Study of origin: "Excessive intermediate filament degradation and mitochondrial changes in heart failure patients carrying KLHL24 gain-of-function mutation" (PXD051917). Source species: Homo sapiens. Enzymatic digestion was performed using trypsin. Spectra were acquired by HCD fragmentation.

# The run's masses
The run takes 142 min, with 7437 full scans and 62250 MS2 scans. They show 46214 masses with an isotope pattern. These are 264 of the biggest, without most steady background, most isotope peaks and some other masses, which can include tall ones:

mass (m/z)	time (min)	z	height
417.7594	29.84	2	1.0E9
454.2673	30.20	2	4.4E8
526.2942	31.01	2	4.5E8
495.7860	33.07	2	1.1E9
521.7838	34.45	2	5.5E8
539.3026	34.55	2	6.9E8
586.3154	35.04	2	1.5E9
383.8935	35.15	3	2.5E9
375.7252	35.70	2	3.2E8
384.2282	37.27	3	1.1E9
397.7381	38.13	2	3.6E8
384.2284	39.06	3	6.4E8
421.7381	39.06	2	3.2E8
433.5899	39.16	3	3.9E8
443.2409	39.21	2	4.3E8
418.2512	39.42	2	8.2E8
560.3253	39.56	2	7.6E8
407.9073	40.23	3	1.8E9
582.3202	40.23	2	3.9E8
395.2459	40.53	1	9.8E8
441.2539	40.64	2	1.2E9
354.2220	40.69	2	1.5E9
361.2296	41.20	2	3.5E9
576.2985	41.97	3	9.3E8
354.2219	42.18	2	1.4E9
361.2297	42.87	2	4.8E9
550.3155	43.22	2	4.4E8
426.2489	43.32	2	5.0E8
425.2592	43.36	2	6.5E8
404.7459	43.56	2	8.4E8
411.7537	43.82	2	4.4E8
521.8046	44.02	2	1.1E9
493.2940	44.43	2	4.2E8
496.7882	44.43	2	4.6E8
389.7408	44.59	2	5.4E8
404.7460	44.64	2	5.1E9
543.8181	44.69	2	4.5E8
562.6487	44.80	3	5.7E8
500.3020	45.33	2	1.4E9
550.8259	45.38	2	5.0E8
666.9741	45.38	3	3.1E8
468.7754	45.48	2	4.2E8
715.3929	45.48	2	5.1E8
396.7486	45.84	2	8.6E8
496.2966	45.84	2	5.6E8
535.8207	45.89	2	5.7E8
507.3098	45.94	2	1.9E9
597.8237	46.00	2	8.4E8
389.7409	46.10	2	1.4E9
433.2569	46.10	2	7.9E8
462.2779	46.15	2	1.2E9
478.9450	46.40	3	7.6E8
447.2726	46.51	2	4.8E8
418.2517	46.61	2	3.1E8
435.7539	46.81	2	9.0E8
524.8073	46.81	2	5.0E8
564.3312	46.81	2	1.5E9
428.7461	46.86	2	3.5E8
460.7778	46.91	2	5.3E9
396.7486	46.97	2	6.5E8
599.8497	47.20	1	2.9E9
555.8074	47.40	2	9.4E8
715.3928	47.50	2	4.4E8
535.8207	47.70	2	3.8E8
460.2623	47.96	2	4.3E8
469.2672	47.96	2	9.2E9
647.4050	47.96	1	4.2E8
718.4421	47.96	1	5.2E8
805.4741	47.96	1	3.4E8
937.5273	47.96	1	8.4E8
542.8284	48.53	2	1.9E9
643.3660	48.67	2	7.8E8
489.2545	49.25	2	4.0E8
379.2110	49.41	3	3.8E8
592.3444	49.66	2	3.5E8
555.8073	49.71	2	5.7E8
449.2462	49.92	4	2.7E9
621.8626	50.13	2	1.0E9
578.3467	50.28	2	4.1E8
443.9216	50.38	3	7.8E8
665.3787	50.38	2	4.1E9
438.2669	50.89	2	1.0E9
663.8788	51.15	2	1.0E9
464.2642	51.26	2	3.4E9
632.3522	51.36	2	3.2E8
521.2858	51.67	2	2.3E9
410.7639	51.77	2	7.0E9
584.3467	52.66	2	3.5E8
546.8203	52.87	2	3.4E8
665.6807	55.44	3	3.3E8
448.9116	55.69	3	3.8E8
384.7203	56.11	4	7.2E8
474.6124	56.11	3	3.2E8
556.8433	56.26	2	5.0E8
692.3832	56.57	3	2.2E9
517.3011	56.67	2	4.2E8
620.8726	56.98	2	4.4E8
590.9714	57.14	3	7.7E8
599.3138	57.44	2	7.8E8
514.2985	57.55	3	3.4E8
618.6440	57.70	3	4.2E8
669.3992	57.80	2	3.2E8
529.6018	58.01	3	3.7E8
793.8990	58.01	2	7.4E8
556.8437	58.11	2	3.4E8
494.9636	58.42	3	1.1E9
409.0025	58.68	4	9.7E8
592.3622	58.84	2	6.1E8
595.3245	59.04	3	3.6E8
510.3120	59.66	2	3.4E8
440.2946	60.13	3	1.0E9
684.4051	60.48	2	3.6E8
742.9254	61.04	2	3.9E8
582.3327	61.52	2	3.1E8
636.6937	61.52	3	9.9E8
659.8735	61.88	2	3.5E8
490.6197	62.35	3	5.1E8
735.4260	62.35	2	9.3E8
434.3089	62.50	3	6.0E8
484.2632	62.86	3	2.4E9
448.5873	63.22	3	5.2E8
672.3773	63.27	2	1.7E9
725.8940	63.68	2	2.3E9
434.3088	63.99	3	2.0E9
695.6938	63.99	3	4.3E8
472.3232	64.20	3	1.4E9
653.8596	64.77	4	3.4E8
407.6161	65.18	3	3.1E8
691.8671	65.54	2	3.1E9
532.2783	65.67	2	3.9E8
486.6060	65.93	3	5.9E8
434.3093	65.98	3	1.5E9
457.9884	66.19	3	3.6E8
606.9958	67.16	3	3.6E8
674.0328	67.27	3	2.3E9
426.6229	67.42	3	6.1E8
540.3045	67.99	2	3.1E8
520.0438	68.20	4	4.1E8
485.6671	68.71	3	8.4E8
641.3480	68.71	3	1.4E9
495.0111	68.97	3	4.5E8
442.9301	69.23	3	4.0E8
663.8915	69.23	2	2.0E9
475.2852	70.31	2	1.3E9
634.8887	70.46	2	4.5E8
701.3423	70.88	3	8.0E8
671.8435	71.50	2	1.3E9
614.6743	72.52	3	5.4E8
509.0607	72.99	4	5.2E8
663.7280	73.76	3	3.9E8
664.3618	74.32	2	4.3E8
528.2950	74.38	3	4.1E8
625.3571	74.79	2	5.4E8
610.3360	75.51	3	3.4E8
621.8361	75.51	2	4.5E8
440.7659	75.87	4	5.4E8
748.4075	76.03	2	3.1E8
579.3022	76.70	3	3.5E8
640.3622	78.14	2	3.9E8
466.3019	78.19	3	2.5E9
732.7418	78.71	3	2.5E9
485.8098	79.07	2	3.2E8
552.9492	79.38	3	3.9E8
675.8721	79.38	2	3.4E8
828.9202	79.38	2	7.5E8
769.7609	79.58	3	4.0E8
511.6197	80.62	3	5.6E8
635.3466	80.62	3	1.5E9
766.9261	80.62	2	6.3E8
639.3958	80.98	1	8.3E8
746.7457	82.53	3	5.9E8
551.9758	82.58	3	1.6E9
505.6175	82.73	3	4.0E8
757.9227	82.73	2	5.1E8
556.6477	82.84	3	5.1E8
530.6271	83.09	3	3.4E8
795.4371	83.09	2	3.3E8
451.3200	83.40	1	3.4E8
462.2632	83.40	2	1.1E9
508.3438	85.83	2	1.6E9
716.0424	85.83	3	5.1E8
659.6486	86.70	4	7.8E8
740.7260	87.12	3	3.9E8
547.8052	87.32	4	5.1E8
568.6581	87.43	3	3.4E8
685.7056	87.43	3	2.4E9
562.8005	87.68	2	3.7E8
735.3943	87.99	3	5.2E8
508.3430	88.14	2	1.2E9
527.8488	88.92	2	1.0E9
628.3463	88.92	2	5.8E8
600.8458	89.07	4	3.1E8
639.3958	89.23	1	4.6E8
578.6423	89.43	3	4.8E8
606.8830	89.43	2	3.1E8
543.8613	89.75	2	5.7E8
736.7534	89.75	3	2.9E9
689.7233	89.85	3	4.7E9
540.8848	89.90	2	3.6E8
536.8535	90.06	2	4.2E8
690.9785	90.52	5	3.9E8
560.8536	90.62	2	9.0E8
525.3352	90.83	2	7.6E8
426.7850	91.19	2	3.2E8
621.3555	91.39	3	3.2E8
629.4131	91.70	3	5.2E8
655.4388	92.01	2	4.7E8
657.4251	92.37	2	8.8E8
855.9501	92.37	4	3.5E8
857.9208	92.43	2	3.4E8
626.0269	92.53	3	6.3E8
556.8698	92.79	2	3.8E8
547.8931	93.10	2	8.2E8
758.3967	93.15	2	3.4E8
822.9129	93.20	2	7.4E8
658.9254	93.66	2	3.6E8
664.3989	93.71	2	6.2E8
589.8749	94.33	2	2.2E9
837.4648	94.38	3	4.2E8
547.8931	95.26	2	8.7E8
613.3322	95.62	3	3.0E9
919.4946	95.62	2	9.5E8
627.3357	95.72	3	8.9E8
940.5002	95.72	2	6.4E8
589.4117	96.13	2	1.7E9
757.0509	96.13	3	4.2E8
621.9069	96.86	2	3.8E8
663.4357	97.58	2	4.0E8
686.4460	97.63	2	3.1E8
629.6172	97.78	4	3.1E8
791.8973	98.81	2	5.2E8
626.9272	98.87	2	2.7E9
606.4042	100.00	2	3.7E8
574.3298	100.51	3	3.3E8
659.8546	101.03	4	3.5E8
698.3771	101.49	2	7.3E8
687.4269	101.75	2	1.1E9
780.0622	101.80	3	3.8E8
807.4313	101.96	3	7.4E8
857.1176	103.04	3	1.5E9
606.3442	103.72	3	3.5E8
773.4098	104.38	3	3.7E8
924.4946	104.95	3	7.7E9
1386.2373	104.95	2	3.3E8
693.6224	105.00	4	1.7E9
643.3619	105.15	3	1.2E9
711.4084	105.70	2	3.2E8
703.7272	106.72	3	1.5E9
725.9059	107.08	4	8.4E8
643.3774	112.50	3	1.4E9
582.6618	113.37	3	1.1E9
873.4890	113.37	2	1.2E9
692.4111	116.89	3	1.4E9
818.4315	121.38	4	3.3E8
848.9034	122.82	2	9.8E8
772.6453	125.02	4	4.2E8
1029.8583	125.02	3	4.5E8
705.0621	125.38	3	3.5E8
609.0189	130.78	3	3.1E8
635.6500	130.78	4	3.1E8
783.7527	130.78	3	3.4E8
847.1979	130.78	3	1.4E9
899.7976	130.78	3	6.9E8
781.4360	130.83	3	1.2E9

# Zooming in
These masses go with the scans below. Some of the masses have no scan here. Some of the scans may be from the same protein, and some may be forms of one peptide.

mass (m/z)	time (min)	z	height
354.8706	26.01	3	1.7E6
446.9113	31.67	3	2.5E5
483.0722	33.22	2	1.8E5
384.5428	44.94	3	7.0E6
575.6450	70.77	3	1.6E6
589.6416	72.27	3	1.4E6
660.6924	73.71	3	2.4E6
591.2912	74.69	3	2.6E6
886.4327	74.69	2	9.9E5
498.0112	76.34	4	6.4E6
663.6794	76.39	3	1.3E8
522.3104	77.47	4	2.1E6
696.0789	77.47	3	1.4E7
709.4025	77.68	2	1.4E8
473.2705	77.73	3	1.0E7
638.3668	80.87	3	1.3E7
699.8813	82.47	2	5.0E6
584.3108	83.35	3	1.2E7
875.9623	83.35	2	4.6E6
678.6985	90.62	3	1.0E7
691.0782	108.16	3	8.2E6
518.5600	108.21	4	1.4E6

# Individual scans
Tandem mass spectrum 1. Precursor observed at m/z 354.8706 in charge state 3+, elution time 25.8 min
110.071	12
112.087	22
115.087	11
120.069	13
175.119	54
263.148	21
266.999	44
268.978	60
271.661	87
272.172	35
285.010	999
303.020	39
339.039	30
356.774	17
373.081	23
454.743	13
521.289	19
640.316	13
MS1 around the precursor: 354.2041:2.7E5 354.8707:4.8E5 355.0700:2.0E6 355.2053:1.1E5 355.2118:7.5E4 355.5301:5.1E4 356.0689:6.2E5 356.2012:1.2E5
Peptide call: [+304.2071]-TDPGRGR (40%)
Protein: Ephrin type-B receptor 2 (EPHB2, P29323), if the peptide is right
Assignments:
mz,ion
175.119,y1 +R
271.661,y5++
521.289,b2 +[+304.2071]-TD
263.148,y5-NH3++
640.316,y6-NH3
112.087,imm. R-NH3

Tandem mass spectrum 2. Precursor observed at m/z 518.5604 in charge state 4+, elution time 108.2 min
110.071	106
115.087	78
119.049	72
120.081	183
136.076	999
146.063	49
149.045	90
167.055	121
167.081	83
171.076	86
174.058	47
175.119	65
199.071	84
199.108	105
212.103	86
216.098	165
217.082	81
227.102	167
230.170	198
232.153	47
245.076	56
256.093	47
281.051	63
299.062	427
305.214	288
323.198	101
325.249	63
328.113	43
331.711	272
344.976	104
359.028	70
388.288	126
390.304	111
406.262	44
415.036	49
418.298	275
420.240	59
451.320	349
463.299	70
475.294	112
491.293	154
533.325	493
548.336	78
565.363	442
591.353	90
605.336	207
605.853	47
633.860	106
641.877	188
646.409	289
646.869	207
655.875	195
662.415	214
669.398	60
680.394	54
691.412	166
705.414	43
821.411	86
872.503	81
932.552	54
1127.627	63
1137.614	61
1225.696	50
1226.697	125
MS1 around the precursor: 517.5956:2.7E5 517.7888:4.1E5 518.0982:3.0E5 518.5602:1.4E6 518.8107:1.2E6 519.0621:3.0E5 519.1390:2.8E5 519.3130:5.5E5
Peptide call: [+304.2071]-LDFLRPYTVPNK[+304.2071] (99%)
Protein: Proteasome subunit beta type-7 (PSMB7, Q99436)
Assignments:
mz,ion
451.320,y1 +K[+304.2071]
565.363,y2 +N
662.415,y3 +P
331.711,y3++
418.298,b1 +[+304.2071]-L
533.325,b2 +D
680.394,b3 +F
475.294,b5++ +LR
655.875,b8++ +PYT
705.414,b9++ +V
548.336,y2-NH3
323.198,y3-NH3++
932.552,b5-NH3
646.869,b8-H2O++
390.304,a1
212.103,internal PN
120.081,imm. F
136.076,imm. Y
305.214,whole tag

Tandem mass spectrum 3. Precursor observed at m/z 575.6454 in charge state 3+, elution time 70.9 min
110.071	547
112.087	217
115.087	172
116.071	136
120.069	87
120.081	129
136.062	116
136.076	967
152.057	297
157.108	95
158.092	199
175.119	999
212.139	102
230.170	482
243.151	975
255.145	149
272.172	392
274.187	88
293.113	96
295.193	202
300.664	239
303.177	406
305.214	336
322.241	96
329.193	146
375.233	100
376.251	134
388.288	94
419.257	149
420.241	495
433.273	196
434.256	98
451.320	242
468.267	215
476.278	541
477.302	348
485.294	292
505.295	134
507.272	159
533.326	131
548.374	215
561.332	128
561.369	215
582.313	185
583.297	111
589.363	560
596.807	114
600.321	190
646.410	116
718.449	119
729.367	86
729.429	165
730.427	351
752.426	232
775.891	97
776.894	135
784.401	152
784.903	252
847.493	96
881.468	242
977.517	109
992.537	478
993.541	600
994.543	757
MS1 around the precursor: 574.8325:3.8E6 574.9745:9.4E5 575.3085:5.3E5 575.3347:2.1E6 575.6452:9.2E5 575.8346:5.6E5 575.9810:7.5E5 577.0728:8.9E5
Peptide call: [+304.2071]-IDRQQFEETVR (65%)
Protein: Golgin subfamily A member 7 (GOLGA7, Q7Z5G4), if the peptide is right
Assignments:
mz,ion
175.119,y1 +R
274.187,y2 +V
375.233,y3 +T
596.807,y9++
533.326,b2 +[+304.2071]-ID
157.108,y1-H2O
158.092,y1-NH3
112.087,imm. R-NH3
120.081,imm. F
305.214,whole tag

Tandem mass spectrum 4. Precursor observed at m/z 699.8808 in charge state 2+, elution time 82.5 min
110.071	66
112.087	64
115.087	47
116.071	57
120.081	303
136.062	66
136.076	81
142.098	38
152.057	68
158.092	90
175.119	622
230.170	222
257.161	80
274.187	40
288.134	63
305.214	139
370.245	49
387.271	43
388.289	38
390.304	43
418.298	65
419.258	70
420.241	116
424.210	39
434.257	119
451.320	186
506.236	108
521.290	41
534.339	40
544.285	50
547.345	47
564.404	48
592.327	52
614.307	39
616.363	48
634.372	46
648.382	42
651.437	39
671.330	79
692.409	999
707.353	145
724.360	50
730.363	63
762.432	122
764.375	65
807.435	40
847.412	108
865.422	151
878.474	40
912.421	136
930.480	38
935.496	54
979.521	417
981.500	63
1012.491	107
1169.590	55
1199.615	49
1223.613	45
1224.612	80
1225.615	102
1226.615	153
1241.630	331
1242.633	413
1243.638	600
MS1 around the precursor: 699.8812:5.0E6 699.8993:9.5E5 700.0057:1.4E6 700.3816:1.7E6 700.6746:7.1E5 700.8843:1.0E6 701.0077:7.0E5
Peptide call: [+304.2071]-DTADGTFLVR (99%)
Protein: Phosphatidylinositol 3-kinase regulatory subunit alpha (PIK3R1, P27986)
Assignments:
mz,ion
175.119,y1 +R
274.187,y2 +V
387.271,y3 +L
534.339,y4 +F
692.409,y6 +GT
807.435,y7 +D
878.474,y8 +A
979.521,y9 +T
420.241,b1 +[+304.2071]-D
521.290,b2 +T
592.327,b3 +A
707.353,b4 +D
764.375,b5 +G
865.422,b6 +T
1012.491,b7 +F
158.092,y1-NH3
257.161,y2-NH3
370.245,y3-NH3
847.412,b6-H2O
112.087,imm. R-NH3
120.081,imm. F
305.214,whole tag

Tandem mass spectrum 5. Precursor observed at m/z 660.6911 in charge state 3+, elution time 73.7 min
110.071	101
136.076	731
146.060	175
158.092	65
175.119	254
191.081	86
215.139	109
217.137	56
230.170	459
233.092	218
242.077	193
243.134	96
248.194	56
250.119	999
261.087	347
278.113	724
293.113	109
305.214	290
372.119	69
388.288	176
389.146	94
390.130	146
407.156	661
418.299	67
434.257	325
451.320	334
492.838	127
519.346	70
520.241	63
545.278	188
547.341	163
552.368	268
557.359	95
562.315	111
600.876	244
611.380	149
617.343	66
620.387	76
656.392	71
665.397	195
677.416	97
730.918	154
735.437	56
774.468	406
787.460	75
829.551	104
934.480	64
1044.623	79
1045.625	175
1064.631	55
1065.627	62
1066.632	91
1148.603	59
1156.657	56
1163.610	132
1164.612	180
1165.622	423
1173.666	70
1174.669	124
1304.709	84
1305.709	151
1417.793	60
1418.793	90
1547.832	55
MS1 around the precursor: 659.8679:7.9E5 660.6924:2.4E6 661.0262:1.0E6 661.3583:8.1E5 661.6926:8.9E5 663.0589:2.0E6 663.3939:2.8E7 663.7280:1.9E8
Peptide call: NYELMESEK[+304.2071]TK[+304.2071] (99%)
Protein: Erlin-2 (ERLIN2, O94905)
Assignments:
mz,ion
451.320,y1 +K[+304.2071]
552.368,y2 +T
492.838,y3++ +K[+304.2071]
557.359,y4++ +E
600.876,y5++ +S
665.397,y6++ +E
730.918,y7++ +M
787.460,y8++ +L
278.113,b2 +NY
407.156,b3 +E
520.241,b4 +L
656.392,y6-H2O++
261.087,b2-NH3
389.146,b3-H2O
390.130,b3-NH3
250.119,a2
215.139,internal EL-CO
243.134,internal EL
293.113,internal YE
136.076,imm. Y
305.214,whole tag

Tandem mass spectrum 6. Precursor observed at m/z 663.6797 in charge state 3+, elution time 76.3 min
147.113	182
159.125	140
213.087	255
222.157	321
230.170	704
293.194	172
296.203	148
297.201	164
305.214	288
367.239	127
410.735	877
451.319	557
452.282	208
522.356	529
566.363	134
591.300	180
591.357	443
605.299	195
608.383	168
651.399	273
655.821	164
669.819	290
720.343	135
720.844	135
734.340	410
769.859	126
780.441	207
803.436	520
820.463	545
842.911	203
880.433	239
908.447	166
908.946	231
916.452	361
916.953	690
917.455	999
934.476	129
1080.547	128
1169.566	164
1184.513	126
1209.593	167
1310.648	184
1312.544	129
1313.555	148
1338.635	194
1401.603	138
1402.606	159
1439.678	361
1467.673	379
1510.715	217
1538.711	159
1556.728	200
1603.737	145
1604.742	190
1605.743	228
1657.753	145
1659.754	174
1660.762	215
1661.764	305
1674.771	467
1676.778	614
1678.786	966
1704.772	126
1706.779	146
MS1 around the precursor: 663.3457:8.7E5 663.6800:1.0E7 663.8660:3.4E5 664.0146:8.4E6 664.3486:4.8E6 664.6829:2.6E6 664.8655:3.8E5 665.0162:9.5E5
Peptide call: [+304.2071]-FRPDMEEEEAK[+304.2071] (99%)
Protein: Proteasome subunit beta type-7 (PSMB7, Q99436)
Assignments:
mz,ion
451.319,y1 +K[+304.2071]
522.356,y2 +A
651.399,y3 +E
780.441,y4 +E
1169.566,y7 +MEE
452.282,b1 +[+304.2071]-F
608.383,b2 +R
820.463,b4 +PD
410.735,b4++
1080.547,b6 +ME
1209.593,b7 +E
605.299,b7++
1338.635,b8 +E
669.819,b8++
1467.673,b9 +E
734.340,b9++
1538.711,b10 +A
769.859,b10++
591.357,b2-NH3
803.436,b4-NH3
934.476,b5-NH3
1439.678,a9
1510.715,a10
305.214,whole tag

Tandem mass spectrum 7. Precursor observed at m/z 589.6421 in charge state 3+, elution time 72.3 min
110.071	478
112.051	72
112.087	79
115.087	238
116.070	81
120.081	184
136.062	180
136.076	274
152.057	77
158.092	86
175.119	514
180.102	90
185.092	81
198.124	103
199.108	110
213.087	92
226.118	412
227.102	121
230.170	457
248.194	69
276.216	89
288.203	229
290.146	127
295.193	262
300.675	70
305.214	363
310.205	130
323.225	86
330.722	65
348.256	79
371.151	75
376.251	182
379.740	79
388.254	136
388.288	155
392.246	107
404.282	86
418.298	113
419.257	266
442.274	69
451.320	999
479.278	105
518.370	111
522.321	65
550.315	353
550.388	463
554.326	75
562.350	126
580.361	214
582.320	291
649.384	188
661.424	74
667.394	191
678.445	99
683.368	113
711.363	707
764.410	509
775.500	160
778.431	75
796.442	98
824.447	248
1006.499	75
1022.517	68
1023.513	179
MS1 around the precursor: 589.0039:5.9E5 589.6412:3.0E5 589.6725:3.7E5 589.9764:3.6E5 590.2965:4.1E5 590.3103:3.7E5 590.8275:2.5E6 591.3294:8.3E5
Peptide call: [+304.2071]-NYELM[+15.9949]ESEK[+304.2071] (99%)
Protein: Erlin-2 (ERLIN2, O94905)
Assignments:
mz,ion
451.320,y1 +K[+304.2071]
580.361,y2 +E
667.394,y3 +S
796.442,y4 +E
419.257,b1 +[+304.2071]-N
582.320,b2 +Y
711.363,b3 +E
824.447,b4 +L
562.350,y2-H2O
649.384,y3-H2O
778.431,y4-H2O
554.326,a2
683.368,a3
136.076,imm. Y
305.214,whole tag
Looks chimeric with: [+304.2071]-SSAVDPEPQVK[+304.2071] [z=3] - b2 479.278, b3 550.315, y2 550.388, y3 678.445, b5 764.410, y4 775.500

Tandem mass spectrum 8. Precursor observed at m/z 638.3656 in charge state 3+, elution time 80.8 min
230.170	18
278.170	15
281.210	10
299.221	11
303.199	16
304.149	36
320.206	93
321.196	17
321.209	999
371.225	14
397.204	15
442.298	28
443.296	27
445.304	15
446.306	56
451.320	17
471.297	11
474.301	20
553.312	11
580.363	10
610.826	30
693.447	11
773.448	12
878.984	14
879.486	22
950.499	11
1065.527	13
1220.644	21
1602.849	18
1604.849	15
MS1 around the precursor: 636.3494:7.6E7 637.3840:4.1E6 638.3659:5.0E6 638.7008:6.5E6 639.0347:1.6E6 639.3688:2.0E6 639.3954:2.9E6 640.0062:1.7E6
Peptide call: [+304.2071]-SRLEVTDDLEK[+304.2071] (90%)
Protein: Protein phosphatase 1A (PPM1A, P35813)
Assignments:
mz,ion
451.320,y1 +K[+304.2071]
580.363,y2 +E
693.447,y3 +L
553.312,b7++
1220.644,b8 +D
610.826,b8++
773.448,b4-NH3

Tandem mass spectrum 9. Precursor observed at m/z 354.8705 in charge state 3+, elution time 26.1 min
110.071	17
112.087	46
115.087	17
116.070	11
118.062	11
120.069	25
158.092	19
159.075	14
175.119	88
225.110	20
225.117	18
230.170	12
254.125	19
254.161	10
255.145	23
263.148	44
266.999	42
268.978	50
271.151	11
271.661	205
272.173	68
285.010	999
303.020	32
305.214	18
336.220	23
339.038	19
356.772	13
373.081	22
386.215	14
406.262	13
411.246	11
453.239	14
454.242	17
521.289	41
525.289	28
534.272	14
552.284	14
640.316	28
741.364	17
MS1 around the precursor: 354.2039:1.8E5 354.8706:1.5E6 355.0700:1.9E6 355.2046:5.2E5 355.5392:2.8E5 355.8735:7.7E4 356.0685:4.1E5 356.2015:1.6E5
Peptide call: [+304.2071]-TDPGRGR (40%)
Protein: Ephrin type-B receptor 2 (EPHB2, P29323), if the peptide is right
Assignments:
mz,ion
175.119,y1 +R
271.661,y5++
406.262,b1 +[+304.2071]-T
521.289,b2 +D
158.092,y1-NH3
525.289,y5-NH3
263.148,y5-NH3++
640.316,y6-NH3
271.151,internal GRG
112.087,imm. R-NH3
305.214,whole tag

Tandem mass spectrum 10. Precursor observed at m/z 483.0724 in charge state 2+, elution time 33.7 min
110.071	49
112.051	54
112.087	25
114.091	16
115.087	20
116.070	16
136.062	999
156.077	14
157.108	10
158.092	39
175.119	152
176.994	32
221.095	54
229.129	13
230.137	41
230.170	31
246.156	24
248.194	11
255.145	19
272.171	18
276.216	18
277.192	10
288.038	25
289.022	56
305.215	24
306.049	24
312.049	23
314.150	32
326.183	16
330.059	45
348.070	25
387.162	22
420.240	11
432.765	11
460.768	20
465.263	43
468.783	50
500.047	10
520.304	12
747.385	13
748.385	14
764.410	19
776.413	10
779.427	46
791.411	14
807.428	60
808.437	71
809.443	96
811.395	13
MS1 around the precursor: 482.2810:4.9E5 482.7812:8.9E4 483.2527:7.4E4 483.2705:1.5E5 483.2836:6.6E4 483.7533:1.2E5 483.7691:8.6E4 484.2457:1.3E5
Peptide call: not identified

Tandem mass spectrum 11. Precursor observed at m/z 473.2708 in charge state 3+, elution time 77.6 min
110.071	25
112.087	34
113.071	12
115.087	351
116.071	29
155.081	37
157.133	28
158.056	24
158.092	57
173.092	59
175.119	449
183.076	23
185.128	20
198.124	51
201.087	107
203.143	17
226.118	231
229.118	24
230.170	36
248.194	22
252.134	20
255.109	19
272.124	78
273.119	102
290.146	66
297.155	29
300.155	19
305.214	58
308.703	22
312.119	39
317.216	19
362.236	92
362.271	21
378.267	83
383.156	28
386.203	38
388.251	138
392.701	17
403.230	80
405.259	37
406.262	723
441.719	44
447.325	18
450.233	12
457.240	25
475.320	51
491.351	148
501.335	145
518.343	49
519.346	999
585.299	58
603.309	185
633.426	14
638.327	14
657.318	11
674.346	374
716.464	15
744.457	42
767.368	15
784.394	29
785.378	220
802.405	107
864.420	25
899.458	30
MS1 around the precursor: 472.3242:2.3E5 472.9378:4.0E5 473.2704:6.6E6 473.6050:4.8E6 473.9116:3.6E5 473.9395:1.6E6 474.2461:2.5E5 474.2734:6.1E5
Peptide call: [+304.2071]-TLPQAEALDR (99%)
Protein: GTP:AMP phosphotransferase AK3, mitochondrial (AK3, Q9UIJ7)
Assignments:
mz,ion
175.119,y1 +R
290.146,y2 +D
403.230,y3 +L
603.309,y5 +EA
674.346,y6 +A
802.405,y7 +Q
899.458,y8 +P
450.233,y8++
406.262,b1 +[+304.2071]-T
519.346,b2 +L
744.457,b4 +PQ
158.092,y1-NH3
273.119,y2-NH3
386.203,y3-NH3
457.240,y4-NH3
585.299,y5-H2O
657.318,y6-NH3
784.394,y7-H2O
785.378,y7-NH3
392.701,y7-H2O++
441.719,y8-NH3++
501.335,b2-H2O
378.267,a1
491.351,a2
716.464,a4
157.133,internal AL-CO
173.092,internal AE-CO
183.076,internal AE-H2O
185.128,internal AL
198.124,internal PQ-CO
201.087,internal AE
226.118,internal PQ
229.118,internal LD
272.124,internal AEA
297.155,internal PQA
300.155,internal ALD
112.087,imm. R-NH3
305.214,whole tag

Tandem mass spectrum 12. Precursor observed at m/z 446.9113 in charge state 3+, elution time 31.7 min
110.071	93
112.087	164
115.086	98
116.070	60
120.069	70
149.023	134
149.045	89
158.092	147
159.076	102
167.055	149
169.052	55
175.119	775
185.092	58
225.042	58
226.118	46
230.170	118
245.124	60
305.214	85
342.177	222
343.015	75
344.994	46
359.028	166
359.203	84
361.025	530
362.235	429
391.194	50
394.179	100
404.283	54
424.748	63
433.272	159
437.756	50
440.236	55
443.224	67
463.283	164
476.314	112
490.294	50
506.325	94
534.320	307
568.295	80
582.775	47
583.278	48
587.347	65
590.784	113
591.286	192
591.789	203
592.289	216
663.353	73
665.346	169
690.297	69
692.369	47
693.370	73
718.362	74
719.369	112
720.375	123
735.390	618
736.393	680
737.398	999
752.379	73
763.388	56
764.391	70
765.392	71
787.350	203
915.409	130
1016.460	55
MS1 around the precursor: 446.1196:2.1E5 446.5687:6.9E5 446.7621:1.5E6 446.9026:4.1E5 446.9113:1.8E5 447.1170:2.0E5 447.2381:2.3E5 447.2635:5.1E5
Peptide call: [+304.2071]-GPQSPQQHR (99%)
Protein: Transmembrane protein 94 (TMEM94, Q12767)
Assignments:
mz,ion
175.119,y1 +R
440.236,y3 +QH
568.295,y4 +Q
665.346,y5 +P
752.379,y6 +S
362.235,b1 +[+304.2071]-G
587.347,b3 +PQ
158.092,y1-NH3
110.071,imm. H
112.087,imm. R-NH3
305.214,whole tag

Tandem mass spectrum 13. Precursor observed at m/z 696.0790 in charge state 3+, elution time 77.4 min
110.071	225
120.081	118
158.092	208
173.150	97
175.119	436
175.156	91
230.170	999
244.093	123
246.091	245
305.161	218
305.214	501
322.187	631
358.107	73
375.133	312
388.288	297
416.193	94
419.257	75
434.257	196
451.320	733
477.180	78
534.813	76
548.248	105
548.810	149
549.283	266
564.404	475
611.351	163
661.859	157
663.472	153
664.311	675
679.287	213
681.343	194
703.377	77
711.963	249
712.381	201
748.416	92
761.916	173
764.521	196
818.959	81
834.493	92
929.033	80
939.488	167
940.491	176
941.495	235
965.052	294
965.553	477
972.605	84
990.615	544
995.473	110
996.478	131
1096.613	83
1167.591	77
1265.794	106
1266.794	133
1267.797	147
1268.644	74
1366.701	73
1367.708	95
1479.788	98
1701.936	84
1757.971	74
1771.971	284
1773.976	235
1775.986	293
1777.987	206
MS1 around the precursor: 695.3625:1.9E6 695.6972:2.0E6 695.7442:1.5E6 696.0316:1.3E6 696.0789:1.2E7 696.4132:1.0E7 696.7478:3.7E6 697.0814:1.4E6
Peptide call: [+304.2071]-EDDK[+304.2071]PETVIK[+304.2071] (99%)
Protein: GTP:AMP phosphotransferase AK3, mitochondrial (AK3, Q9UIJ7)
Assignments:
mz,ion
451.320,y1 +K[+304.2071]
564.404,y2 +I
663.472,y3 +V
764.521,y4 +T
990.615,y6 +PE
711.963,y7++ +K[+304.2071]
434.257,b1 +[+304.2071]-E
549.283,b2 +D
664.311,b3 +D
1096.613,b4 +K[+304.2071]
548.810,b4++
661.859,b6++ +PE
712.381,b7++ +T
761.916,b8++ +V
972.605,y6-H2O
703.377,b7-H2O++
305.214,whole tag

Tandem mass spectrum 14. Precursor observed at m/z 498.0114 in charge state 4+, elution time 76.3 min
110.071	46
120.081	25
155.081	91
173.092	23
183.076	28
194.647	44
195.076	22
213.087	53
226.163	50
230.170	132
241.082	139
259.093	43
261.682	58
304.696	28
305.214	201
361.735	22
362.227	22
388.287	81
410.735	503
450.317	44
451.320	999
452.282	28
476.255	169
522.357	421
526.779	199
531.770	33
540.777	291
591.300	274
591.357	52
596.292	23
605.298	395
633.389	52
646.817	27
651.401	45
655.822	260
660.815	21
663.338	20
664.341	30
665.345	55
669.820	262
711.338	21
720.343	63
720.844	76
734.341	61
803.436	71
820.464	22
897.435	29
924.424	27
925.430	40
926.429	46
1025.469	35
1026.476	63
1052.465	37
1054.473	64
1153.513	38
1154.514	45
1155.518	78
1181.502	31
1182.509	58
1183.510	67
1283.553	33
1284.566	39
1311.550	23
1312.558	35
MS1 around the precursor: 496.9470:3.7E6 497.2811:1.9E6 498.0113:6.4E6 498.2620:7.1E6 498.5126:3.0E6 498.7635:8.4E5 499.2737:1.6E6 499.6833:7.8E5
The same neutral mass as scan 6, in a different charge state and at about the same time. Shared peaks include that scan's b4, b4++, b7++, b8++, b9++, y1, y2 and y3.
Peptide call: [+304.2071]-FRPDMEEEEAK[+304.2071] (99%)
Protein: Proteasome subunit beta type-7 (PSMB7, Q99436)
Assignments:
mz,ion
451.320,y1 +K[+304.2071]
226.163,y1++
522.357,y2 +A
261.682,y2++
651.401,y3 +E
452.282,b1 +[+304.2071]-F
304.696,b2++ +R
820.464,b4 +PD
410.735,b4++
476.255,b5++ +M
540.777,b6++ +E
605.298,b7++ +E
669.820,b8++ +E
734.341,b9++ +E
633.389,y3-H2O
591.357,b2-NH3
803.436,b4-NH3
531.770,b6-H2O++
596.292,b7-H2O++
660.815,b8-H2O++
213.087,internal PD
241.082,internal EE-H2O
259.093,internal EE
120.081,imm. F
305.214,whole tag

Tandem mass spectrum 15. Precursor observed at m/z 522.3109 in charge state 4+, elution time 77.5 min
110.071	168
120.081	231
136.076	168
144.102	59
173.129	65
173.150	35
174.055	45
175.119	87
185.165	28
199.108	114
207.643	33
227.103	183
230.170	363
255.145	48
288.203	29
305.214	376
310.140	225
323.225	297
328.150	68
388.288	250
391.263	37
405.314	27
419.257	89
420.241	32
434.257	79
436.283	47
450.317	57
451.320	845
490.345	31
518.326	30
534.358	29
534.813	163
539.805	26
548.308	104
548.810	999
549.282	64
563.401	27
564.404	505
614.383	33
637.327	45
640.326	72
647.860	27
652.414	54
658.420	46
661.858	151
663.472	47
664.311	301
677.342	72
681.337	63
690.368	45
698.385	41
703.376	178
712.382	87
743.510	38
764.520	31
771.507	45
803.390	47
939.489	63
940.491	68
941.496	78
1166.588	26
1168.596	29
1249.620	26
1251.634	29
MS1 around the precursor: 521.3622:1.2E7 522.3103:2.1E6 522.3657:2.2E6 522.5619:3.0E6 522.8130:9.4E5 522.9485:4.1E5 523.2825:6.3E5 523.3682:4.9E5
The same neutral mass as scan 13, in a different charge state and at about the same time. Shared peaks include that scan's b3, b4++, b6++, b7++, y1, y2, y3 and y4.
Peptide call: [+304.2071]-EDDK[+304.2071]PETVIK[+304.2071] (99%)
Protein: GTP:AMP phosphotransferase AK3, mitochondrial (AK3, Q9UIJ7)
Assignments:
mz,ion
451.320,y1 +K[+304.2071]
564.404,y2 +I
663.472,y3 +V
764.520,y4 +T
434.257,b1 +[+304.2071]-E
549.282,b2 +D
664.311,b3 +D
548.810,b4++ +K[+304.2071]
661.858,b6++ +PE
712.382,b7++ +T
539.805,b4-H2O++
703.376,b7-H2O++
199.108,internal PE-CO
227.103,internal PE
310.140,internal PET-H2O
328.150,internal PET
305.214,whole tag

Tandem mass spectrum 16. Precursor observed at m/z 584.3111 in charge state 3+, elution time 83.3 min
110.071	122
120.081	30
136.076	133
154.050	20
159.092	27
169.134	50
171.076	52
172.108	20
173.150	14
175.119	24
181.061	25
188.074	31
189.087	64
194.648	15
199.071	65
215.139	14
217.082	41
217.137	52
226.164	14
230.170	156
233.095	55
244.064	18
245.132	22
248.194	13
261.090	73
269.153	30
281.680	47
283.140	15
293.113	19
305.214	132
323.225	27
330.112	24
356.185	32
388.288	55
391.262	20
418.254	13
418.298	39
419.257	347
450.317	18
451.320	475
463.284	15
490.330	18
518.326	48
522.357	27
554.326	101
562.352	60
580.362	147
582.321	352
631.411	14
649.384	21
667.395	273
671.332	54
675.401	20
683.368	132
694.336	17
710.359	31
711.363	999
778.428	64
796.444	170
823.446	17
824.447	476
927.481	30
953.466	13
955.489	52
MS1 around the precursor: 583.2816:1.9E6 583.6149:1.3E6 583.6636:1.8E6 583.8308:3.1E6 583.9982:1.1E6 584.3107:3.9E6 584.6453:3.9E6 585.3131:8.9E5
Relative to scan 7, the neutral mass is about 15.99 Da lighter. Recurring here: scan 7's b1, b2, b3, b4, y1, y2, y3 and y4.
Peptide call: [+304.2071]-NYELMESEK[+304.2071] (99%)
Protein: Erlin-2 (ERLIN2, O94905)
Assignments:
mz,ion
451.320,y1 +K[+304.2071]
226.164,y1++
580.362,y2 +E
667.395,y3 +S
796.444,y4 +E
927.481,y5 +M
419.257,b1 +[+304.2071]-N
582.321,b2 +Y
711.363,b3 +E
824.447,b4 +L
955.489,b5 +M
562.352,y2-H2O
281.680,y2-H2O++
649.384,y3-H2O
778.428,y4-H2O
694.336,b3-NH3
391.262,a1
554.326,a2
683.368,a3
189.087,internal ES-CO
199.071,internal ES-H2O
217.082,internal ES
217.137,internal LM-CO
233.095,internal ME-CO
245.132,internal LM
261.090,internal ME
293.113,internal YE
136.076,imm. Y
305.214,whole tag

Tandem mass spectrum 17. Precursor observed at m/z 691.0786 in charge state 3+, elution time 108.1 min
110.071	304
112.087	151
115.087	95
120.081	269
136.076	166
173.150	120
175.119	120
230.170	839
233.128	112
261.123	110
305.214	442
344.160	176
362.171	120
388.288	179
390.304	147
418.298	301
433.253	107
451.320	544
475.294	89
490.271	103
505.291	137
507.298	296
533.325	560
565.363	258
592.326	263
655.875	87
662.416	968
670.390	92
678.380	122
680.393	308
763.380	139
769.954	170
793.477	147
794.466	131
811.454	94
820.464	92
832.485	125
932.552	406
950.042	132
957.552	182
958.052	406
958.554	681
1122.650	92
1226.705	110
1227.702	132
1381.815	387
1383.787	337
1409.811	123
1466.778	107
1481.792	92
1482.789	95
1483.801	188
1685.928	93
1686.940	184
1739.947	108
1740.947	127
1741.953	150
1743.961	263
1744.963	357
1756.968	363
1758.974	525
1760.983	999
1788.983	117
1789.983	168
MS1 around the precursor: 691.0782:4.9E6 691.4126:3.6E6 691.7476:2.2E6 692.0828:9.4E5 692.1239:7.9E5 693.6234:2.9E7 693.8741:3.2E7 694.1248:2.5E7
Same neutral mass as scan 2, in a different charge state and at about the same time. Shared peaks include that scan's b1, b2, b3, b5++, b8++, y1, y2 and y3.
Peptide call: [+304.2071]-LDFLRPYTVPNK[+304.2071] (99%)
Protein: Proteasome subunit beta type-7 (PSMB7, Q99436)
Assignments:
mz,ion
451.320,y1 +K[+304.2071]
565.363,y2 +N
662.416,y3 +P
1122.650,y7
769.954,y10++ +FLR
418.298,b1 +[+304.2071]-L
533.325,b2 +D
680.393,b3 +F
793.477,b4 +L
475.294,b5++ +R
655.875,b8++ +PYT
1409.811,b9 +V
932.552,b5-NH3
390.304,a1
1381.815,a9
344.160,internal PYT-H2O
362.171,internal PYT
112.087,imm. R-NH3
120.081,imm. F
136.076,imm. Y
305.214,whole tag

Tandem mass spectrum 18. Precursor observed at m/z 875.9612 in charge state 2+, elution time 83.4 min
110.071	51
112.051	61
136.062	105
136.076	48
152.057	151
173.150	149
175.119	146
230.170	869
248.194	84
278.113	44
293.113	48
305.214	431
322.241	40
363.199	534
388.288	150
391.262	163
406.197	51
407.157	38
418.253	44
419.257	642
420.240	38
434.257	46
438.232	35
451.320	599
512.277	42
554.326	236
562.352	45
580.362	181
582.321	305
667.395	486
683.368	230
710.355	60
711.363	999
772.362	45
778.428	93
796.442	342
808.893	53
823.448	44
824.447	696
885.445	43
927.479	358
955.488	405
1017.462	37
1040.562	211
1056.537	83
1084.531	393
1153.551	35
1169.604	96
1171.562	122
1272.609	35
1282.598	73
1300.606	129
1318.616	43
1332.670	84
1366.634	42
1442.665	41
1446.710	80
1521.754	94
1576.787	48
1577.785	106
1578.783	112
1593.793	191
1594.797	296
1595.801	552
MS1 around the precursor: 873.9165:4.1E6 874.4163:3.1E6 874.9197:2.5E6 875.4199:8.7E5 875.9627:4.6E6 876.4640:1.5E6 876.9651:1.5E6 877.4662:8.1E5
The same neutral mass as scan 16, in a different charge state and at about the same time. Recurring here: scan 16's b3, b4, b5, y1, y2, y3, y4 and y5.
Peptide call: [+304.2071]-NYELMESEK[+304.2071] (99%)
Protein: Erlin-2 (ERLIN2, O94905)
Assignments:
mz,ion
451.320,y1 +K[+304.2071]
580.362,y2 +E
667.395,y3 +S
796.442,y4 +E
927.479,y5 +M
1040.562,y6 +L
1169.604,y7 +E
1332.670,y8 +Y
419.257,b1 +[+304.2071]-N
582.321,b2 +Y
711.363,b3 +E
824.447,b4 +L
955.488,b5 +M
1084.531,b6 +E
1171.562,b7 +S
1300.606,b8 +E
562.352,y2-H2O
778.428,y4-H2O
1153.551,b7-H2O
1282.598,b8-H2O
391.262,a1
554.326,a2
683.368,a3
1056.537,a6
1272.609,a8
293.113,internal YE
406.197,internal YEL
136.076,imm. Y
305.214,whole tag

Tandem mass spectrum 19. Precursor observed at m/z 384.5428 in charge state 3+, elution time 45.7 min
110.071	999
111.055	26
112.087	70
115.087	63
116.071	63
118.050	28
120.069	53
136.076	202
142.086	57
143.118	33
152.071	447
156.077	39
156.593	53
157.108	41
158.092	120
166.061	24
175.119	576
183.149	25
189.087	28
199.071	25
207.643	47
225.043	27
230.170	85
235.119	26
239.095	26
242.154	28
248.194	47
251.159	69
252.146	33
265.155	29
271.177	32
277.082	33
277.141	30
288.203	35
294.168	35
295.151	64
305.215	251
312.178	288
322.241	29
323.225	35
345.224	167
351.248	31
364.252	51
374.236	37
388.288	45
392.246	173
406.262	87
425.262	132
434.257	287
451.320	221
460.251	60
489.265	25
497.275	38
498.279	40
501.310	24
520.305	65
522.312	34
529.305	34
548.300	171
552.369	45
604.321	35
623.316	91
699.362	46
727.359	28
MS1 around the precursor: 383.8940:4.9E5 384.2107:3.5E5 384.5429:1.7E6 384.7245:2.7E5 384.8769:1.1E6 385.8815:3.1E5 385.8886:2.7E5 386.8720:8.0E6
Peptide call: [+304.2071]-SHYDGIR (99%)
Protein: Striatin-4 (STRN4, Q9NRL3)
Assignments:
mz,ion
175.119,y1 +R
288.203,y2 +I
345.224,y3 +G
460.251,y4 +D
623.316,y5 +Y
392.246,b1 +[+304.2071]-S
529.305,b2 +H
265.155,b2++
157.108,y1-H2O
158.092,y1-NH3
271.177,y2-NH3
364.252,a1
501.310,a2
110.071,imm. H
112.087,imm. R-NH3
136.076,imm. Y
305.215,whole tag

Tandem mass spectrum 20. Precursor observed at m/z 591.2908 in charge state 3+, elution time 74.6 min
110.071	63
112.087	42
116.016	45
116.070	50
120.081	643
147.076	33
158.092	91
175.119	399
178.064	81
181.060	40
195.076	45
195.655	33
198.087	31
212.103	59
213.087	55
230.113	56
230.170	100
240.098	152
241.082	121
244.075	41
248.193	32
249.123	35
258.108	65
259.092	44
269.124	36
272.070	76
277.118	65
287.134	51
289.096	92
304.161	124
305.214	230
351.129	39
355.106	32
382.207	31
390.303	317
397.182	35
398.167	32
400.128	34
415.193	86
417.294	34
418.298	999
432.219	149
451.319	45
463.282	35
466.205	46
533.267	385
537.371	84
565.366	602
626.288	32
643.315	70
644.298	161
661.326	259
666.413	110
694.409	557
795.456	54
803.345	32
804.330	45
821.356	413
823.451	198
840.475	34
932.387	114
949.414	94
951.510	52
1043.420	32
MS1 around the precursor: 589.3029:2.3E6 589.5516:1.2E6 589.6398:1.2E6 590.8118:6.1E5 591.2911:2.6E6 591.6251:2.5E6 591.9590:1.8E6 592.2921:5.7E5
Peptide call: [+304.2071]-IFEEQC[+57.0215]QTQER (99%)
Protein: Phosphatidylinositol 3-kinase regulatory subunit alpha (PIK3R1, P27986)
Assignments:
mz,ion
175.119,y1 +R
304.161,y2 +E
432.219,y3 +Q
533.267,y4 +T
661.326,y5 +Q
821.356,y6 +C[+57.0215]
949.414,y7 +Q
418.298,b1 +[+304.2071]-I
565.366,b2 +F
694.409,b3 +E
823.451,b4 +E
951.510,b5 +Q
158.092,y1-NH3
287.134,y2-NH3
415.193,y3-NH3
643.315,y5-H2O
644.298,y5-NH3
803.345,y6-H2O
804.330,y6-NH3
932.387,y7-NH3
466.205,y7-H2O++
390.303,a1
537.371,a2
666.413,a3
795.456,a4
212.103,internal QT-H2O
230.113,internal QT
240.098,internal EQ-H2O
241.082,internal EE-H2O
249.123,internal FE-CO
258.108,internal EQ
259.092,internal EE
277.118,internal FE
289.096,internal QC[+57.0215]
112.087,imm. R-NH3
120.081,imm. F
305.214,whole tag

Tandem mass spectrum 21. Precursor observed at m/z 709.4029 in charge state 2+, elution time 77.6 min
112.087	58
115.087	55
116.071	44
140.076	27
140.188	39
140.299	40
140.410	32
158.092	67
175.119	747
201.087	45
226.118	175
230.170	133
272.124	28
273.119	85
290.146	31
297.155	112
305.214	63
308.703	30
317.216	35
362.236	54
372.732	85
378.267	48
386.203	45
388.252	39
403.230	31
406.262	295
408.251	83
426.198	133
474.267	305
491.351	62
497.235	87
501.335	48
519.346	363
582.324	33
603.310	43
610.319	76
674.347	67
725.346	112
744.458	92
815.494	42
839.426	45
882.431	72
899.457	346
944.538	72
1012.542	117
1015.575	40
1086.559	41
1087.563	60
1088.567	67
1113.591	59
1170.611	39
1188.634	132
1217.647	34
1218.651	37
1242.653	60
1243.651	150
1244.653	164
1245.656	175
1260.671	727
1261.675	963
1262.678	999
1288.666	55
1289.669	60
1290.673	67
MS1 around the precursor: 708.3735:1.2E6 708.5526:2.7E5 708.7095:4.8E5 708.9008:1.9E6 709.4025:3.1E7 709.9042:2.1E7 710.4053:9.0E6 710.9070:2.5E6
Same neutral mass as scan 11, in a different charge state and at about the same time. Recurring here: that scan's b2, b4, y1, y2, y3, y5, y6 and y8.
Peptide call: [+304.2071]-TLPQAEALDR (99%)
Protein: GTP:AMP phosphotransferase AK3, mitochondrial (AK3, Q9UIJ7)
Assignments:
mz,ion
175.119,y1 +R
290.146,y2 +D
403.230,y3 +L
474.267,y4 +A
603.310,y5 +E
674.347,y6 +A
899.457,y8 +PQ
1012.542,y9 +L
406.262,b1 +[+304.2071]-T
519.346,b2 +L
744.458,b4 +PQ
815.494,b5 +A
944.538,b6 +E
1015.575,b7 +A
158.092,y1-NH3
273.119,y2-NH3
386.203,y3-NH3
882.431,y8-NH3
501.335,b2-H2O
378.267,a1
491.351,a2
272.124,internal AEA
297.155,internal PQA
426.198,internal PQAE
497.235,internal PQAEA
610.319,internal PQAEAL
112.087,imm. R-NH3
305.214,whole tag

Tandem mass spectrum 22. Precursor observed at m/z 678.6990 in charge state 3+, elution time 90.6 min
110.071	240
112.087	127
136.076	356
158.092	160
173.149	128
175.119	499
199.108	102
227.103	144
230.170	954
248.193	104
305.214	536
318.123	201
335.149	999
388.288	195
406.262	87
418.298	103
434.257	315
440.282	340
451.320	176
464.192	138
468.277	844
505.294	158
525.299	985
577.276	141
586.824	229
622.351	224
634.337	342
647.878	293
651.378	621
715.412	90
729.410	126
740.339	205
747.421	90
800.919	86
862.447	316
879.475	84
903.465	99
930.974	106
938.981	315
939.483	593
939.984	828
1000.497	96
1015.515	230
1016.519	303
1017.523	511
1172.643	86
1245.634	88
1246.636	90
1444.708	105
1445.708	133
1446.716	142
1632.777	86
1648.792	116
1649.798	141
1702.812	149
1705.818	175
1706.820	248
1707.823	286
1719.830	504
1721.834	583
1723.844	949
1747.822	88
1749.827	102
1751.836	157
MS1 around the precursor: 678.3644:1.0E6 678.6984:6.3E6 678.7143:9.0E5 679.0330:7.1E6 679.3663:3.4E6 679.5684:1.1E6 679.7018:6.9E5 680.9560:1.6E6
Peptide call: [+304.2071]-EAELDK[+304.2071]YLEC[+57.0215]R (99%)
Protein: Protein phosphatase 1A (PPM1A, P35813)
Assignments:
mz,ion
175.119,y1 +R
335.149,y2 +C[+57.0215]
464.192,y3 +E
577.276,y4 +L
740.339,y5 +Y
1172.643,y6 +K[+304.2071]
586.824,y6++
800.919,y10++
434.257,b1 +[+304.2071]-E
505.294,b2 +A
634.337,b3 +E
747.421,b4 +L
862.447,b5 +D
647.878,b6++ +K[+304.2071]
729.410,b7++ +Y
158.092,y1-NH3
318.123,y2-NH3
406.262,a1
112.087,imm. R-NH3
136.076,imm. Y
305.214,whole tag

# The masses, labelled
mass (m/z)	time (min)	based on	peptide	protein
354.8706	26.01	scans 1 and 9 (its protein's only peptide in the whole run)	[+304.2071]-TDPGRGR (only a guess)	EPHB2, if the peptide is right (rests on one peptide)
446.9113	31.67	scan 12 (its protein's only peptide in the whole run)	[+304.2071]-GPQSPQQHR	TMEM94 (rests on one peptide)
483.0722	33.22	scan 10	no label	-
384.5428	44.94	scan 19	[+304.2071]-SHYDGIR	STRN4
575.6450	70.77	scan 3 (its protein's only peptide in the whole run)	[+304.2071]-IDRQQFEETVR (uncertain)	GOLGA7, if the peptide is right (rests on one peptide)
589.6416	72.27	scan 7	[+304.2071]-NYELM[+15.9949]ESEK[+304.2071]	ERLIN2
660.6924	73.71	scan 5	NYELMESEK[+304.2071]TK[+304.2071]	ERLIN2
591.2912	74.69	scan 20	[+304.2071]-IFEEQC[+57.0215]QTQER	PIK3R1
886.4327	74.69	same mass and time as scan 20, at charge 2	[+304.2071]-IFEEQC[+57.0215]QTQER	PIK3R1
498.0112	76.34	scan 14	[+304.2071]-FRPDMEEEEAK[+304.2071]	PSMB7
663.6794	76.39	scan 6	[+304.2071]-FRPDMEEEEAK[+304.2071]	PSMB7
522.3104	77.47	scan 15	[+304.2071]-EDDK[+304.2071]PETVIK[+304.2071]	AK3
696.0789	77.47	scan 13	[+304.2071]-EDDK[+304.2071]PETVIK[+304.2071]	AK3
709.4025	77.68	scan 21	[+304.2071]-TLPQAEALDR	AK3
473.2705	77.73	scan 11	[+304.2071]-TLPQAEALDR	AK3
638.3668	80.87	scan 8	[+304.2071]-SRLEVTDDLEK[+304.2071]	PPM1A
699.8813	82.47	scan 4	[+304.2071]-DTADGTFLVR	PIK3R1
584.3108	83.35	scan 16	[+304.2071]-NYELMESEK[+304.2071]	ERLIN2
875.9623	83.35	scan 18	[+304.2071]-NYELMESEK[+304.2071]	ERLIN2
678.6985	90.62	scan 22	[+304.2071]-EAELDK[+304.2071]YLEC[+57.0215]R	PPM1A
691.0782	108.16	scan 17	[+304.2071]-LDFLRPYTVPNK[+304.2071]	PSMB7
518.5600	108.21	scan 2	[+304.2071]-LDFLRPYTVPNK[+304.2071]	PSMB7

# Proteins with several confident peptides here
- Scans 2, 6, 14 and 17: 2 peptides of Proteasome subunit beta type-7 (PSMB7, Q99436). These scans cover residues 185-195 and 226-237 of its 277 residues.
- Scans 4 and 20: 2 peptides of Phosphatidylinositol 3-kinase regulatory subunit alpha (PIK3R1, P27986). These scans cover residues 349-358 and 493-503 of its 724 residues.
- Scans 5, 7, 16 and 18: 2 peptides of Erlin-2 (ERLIN2, O94905). These scans cover residues 182-192 of its 339 residues.
- Scans 8 and 22: 2 peptides of Protein phosphatase 1A (PPM1A, P35813). These scans cover residues 256-266 and 305-315 of its 382 residues.
- Scans 11, 13, 15 and 21: 2 peptides of GTP:AMP phosphotransferase AK3, mitochondrial (AK3, Q9UIJ7). These scans cover residues 95-104 and 162-171 of its 227 residues.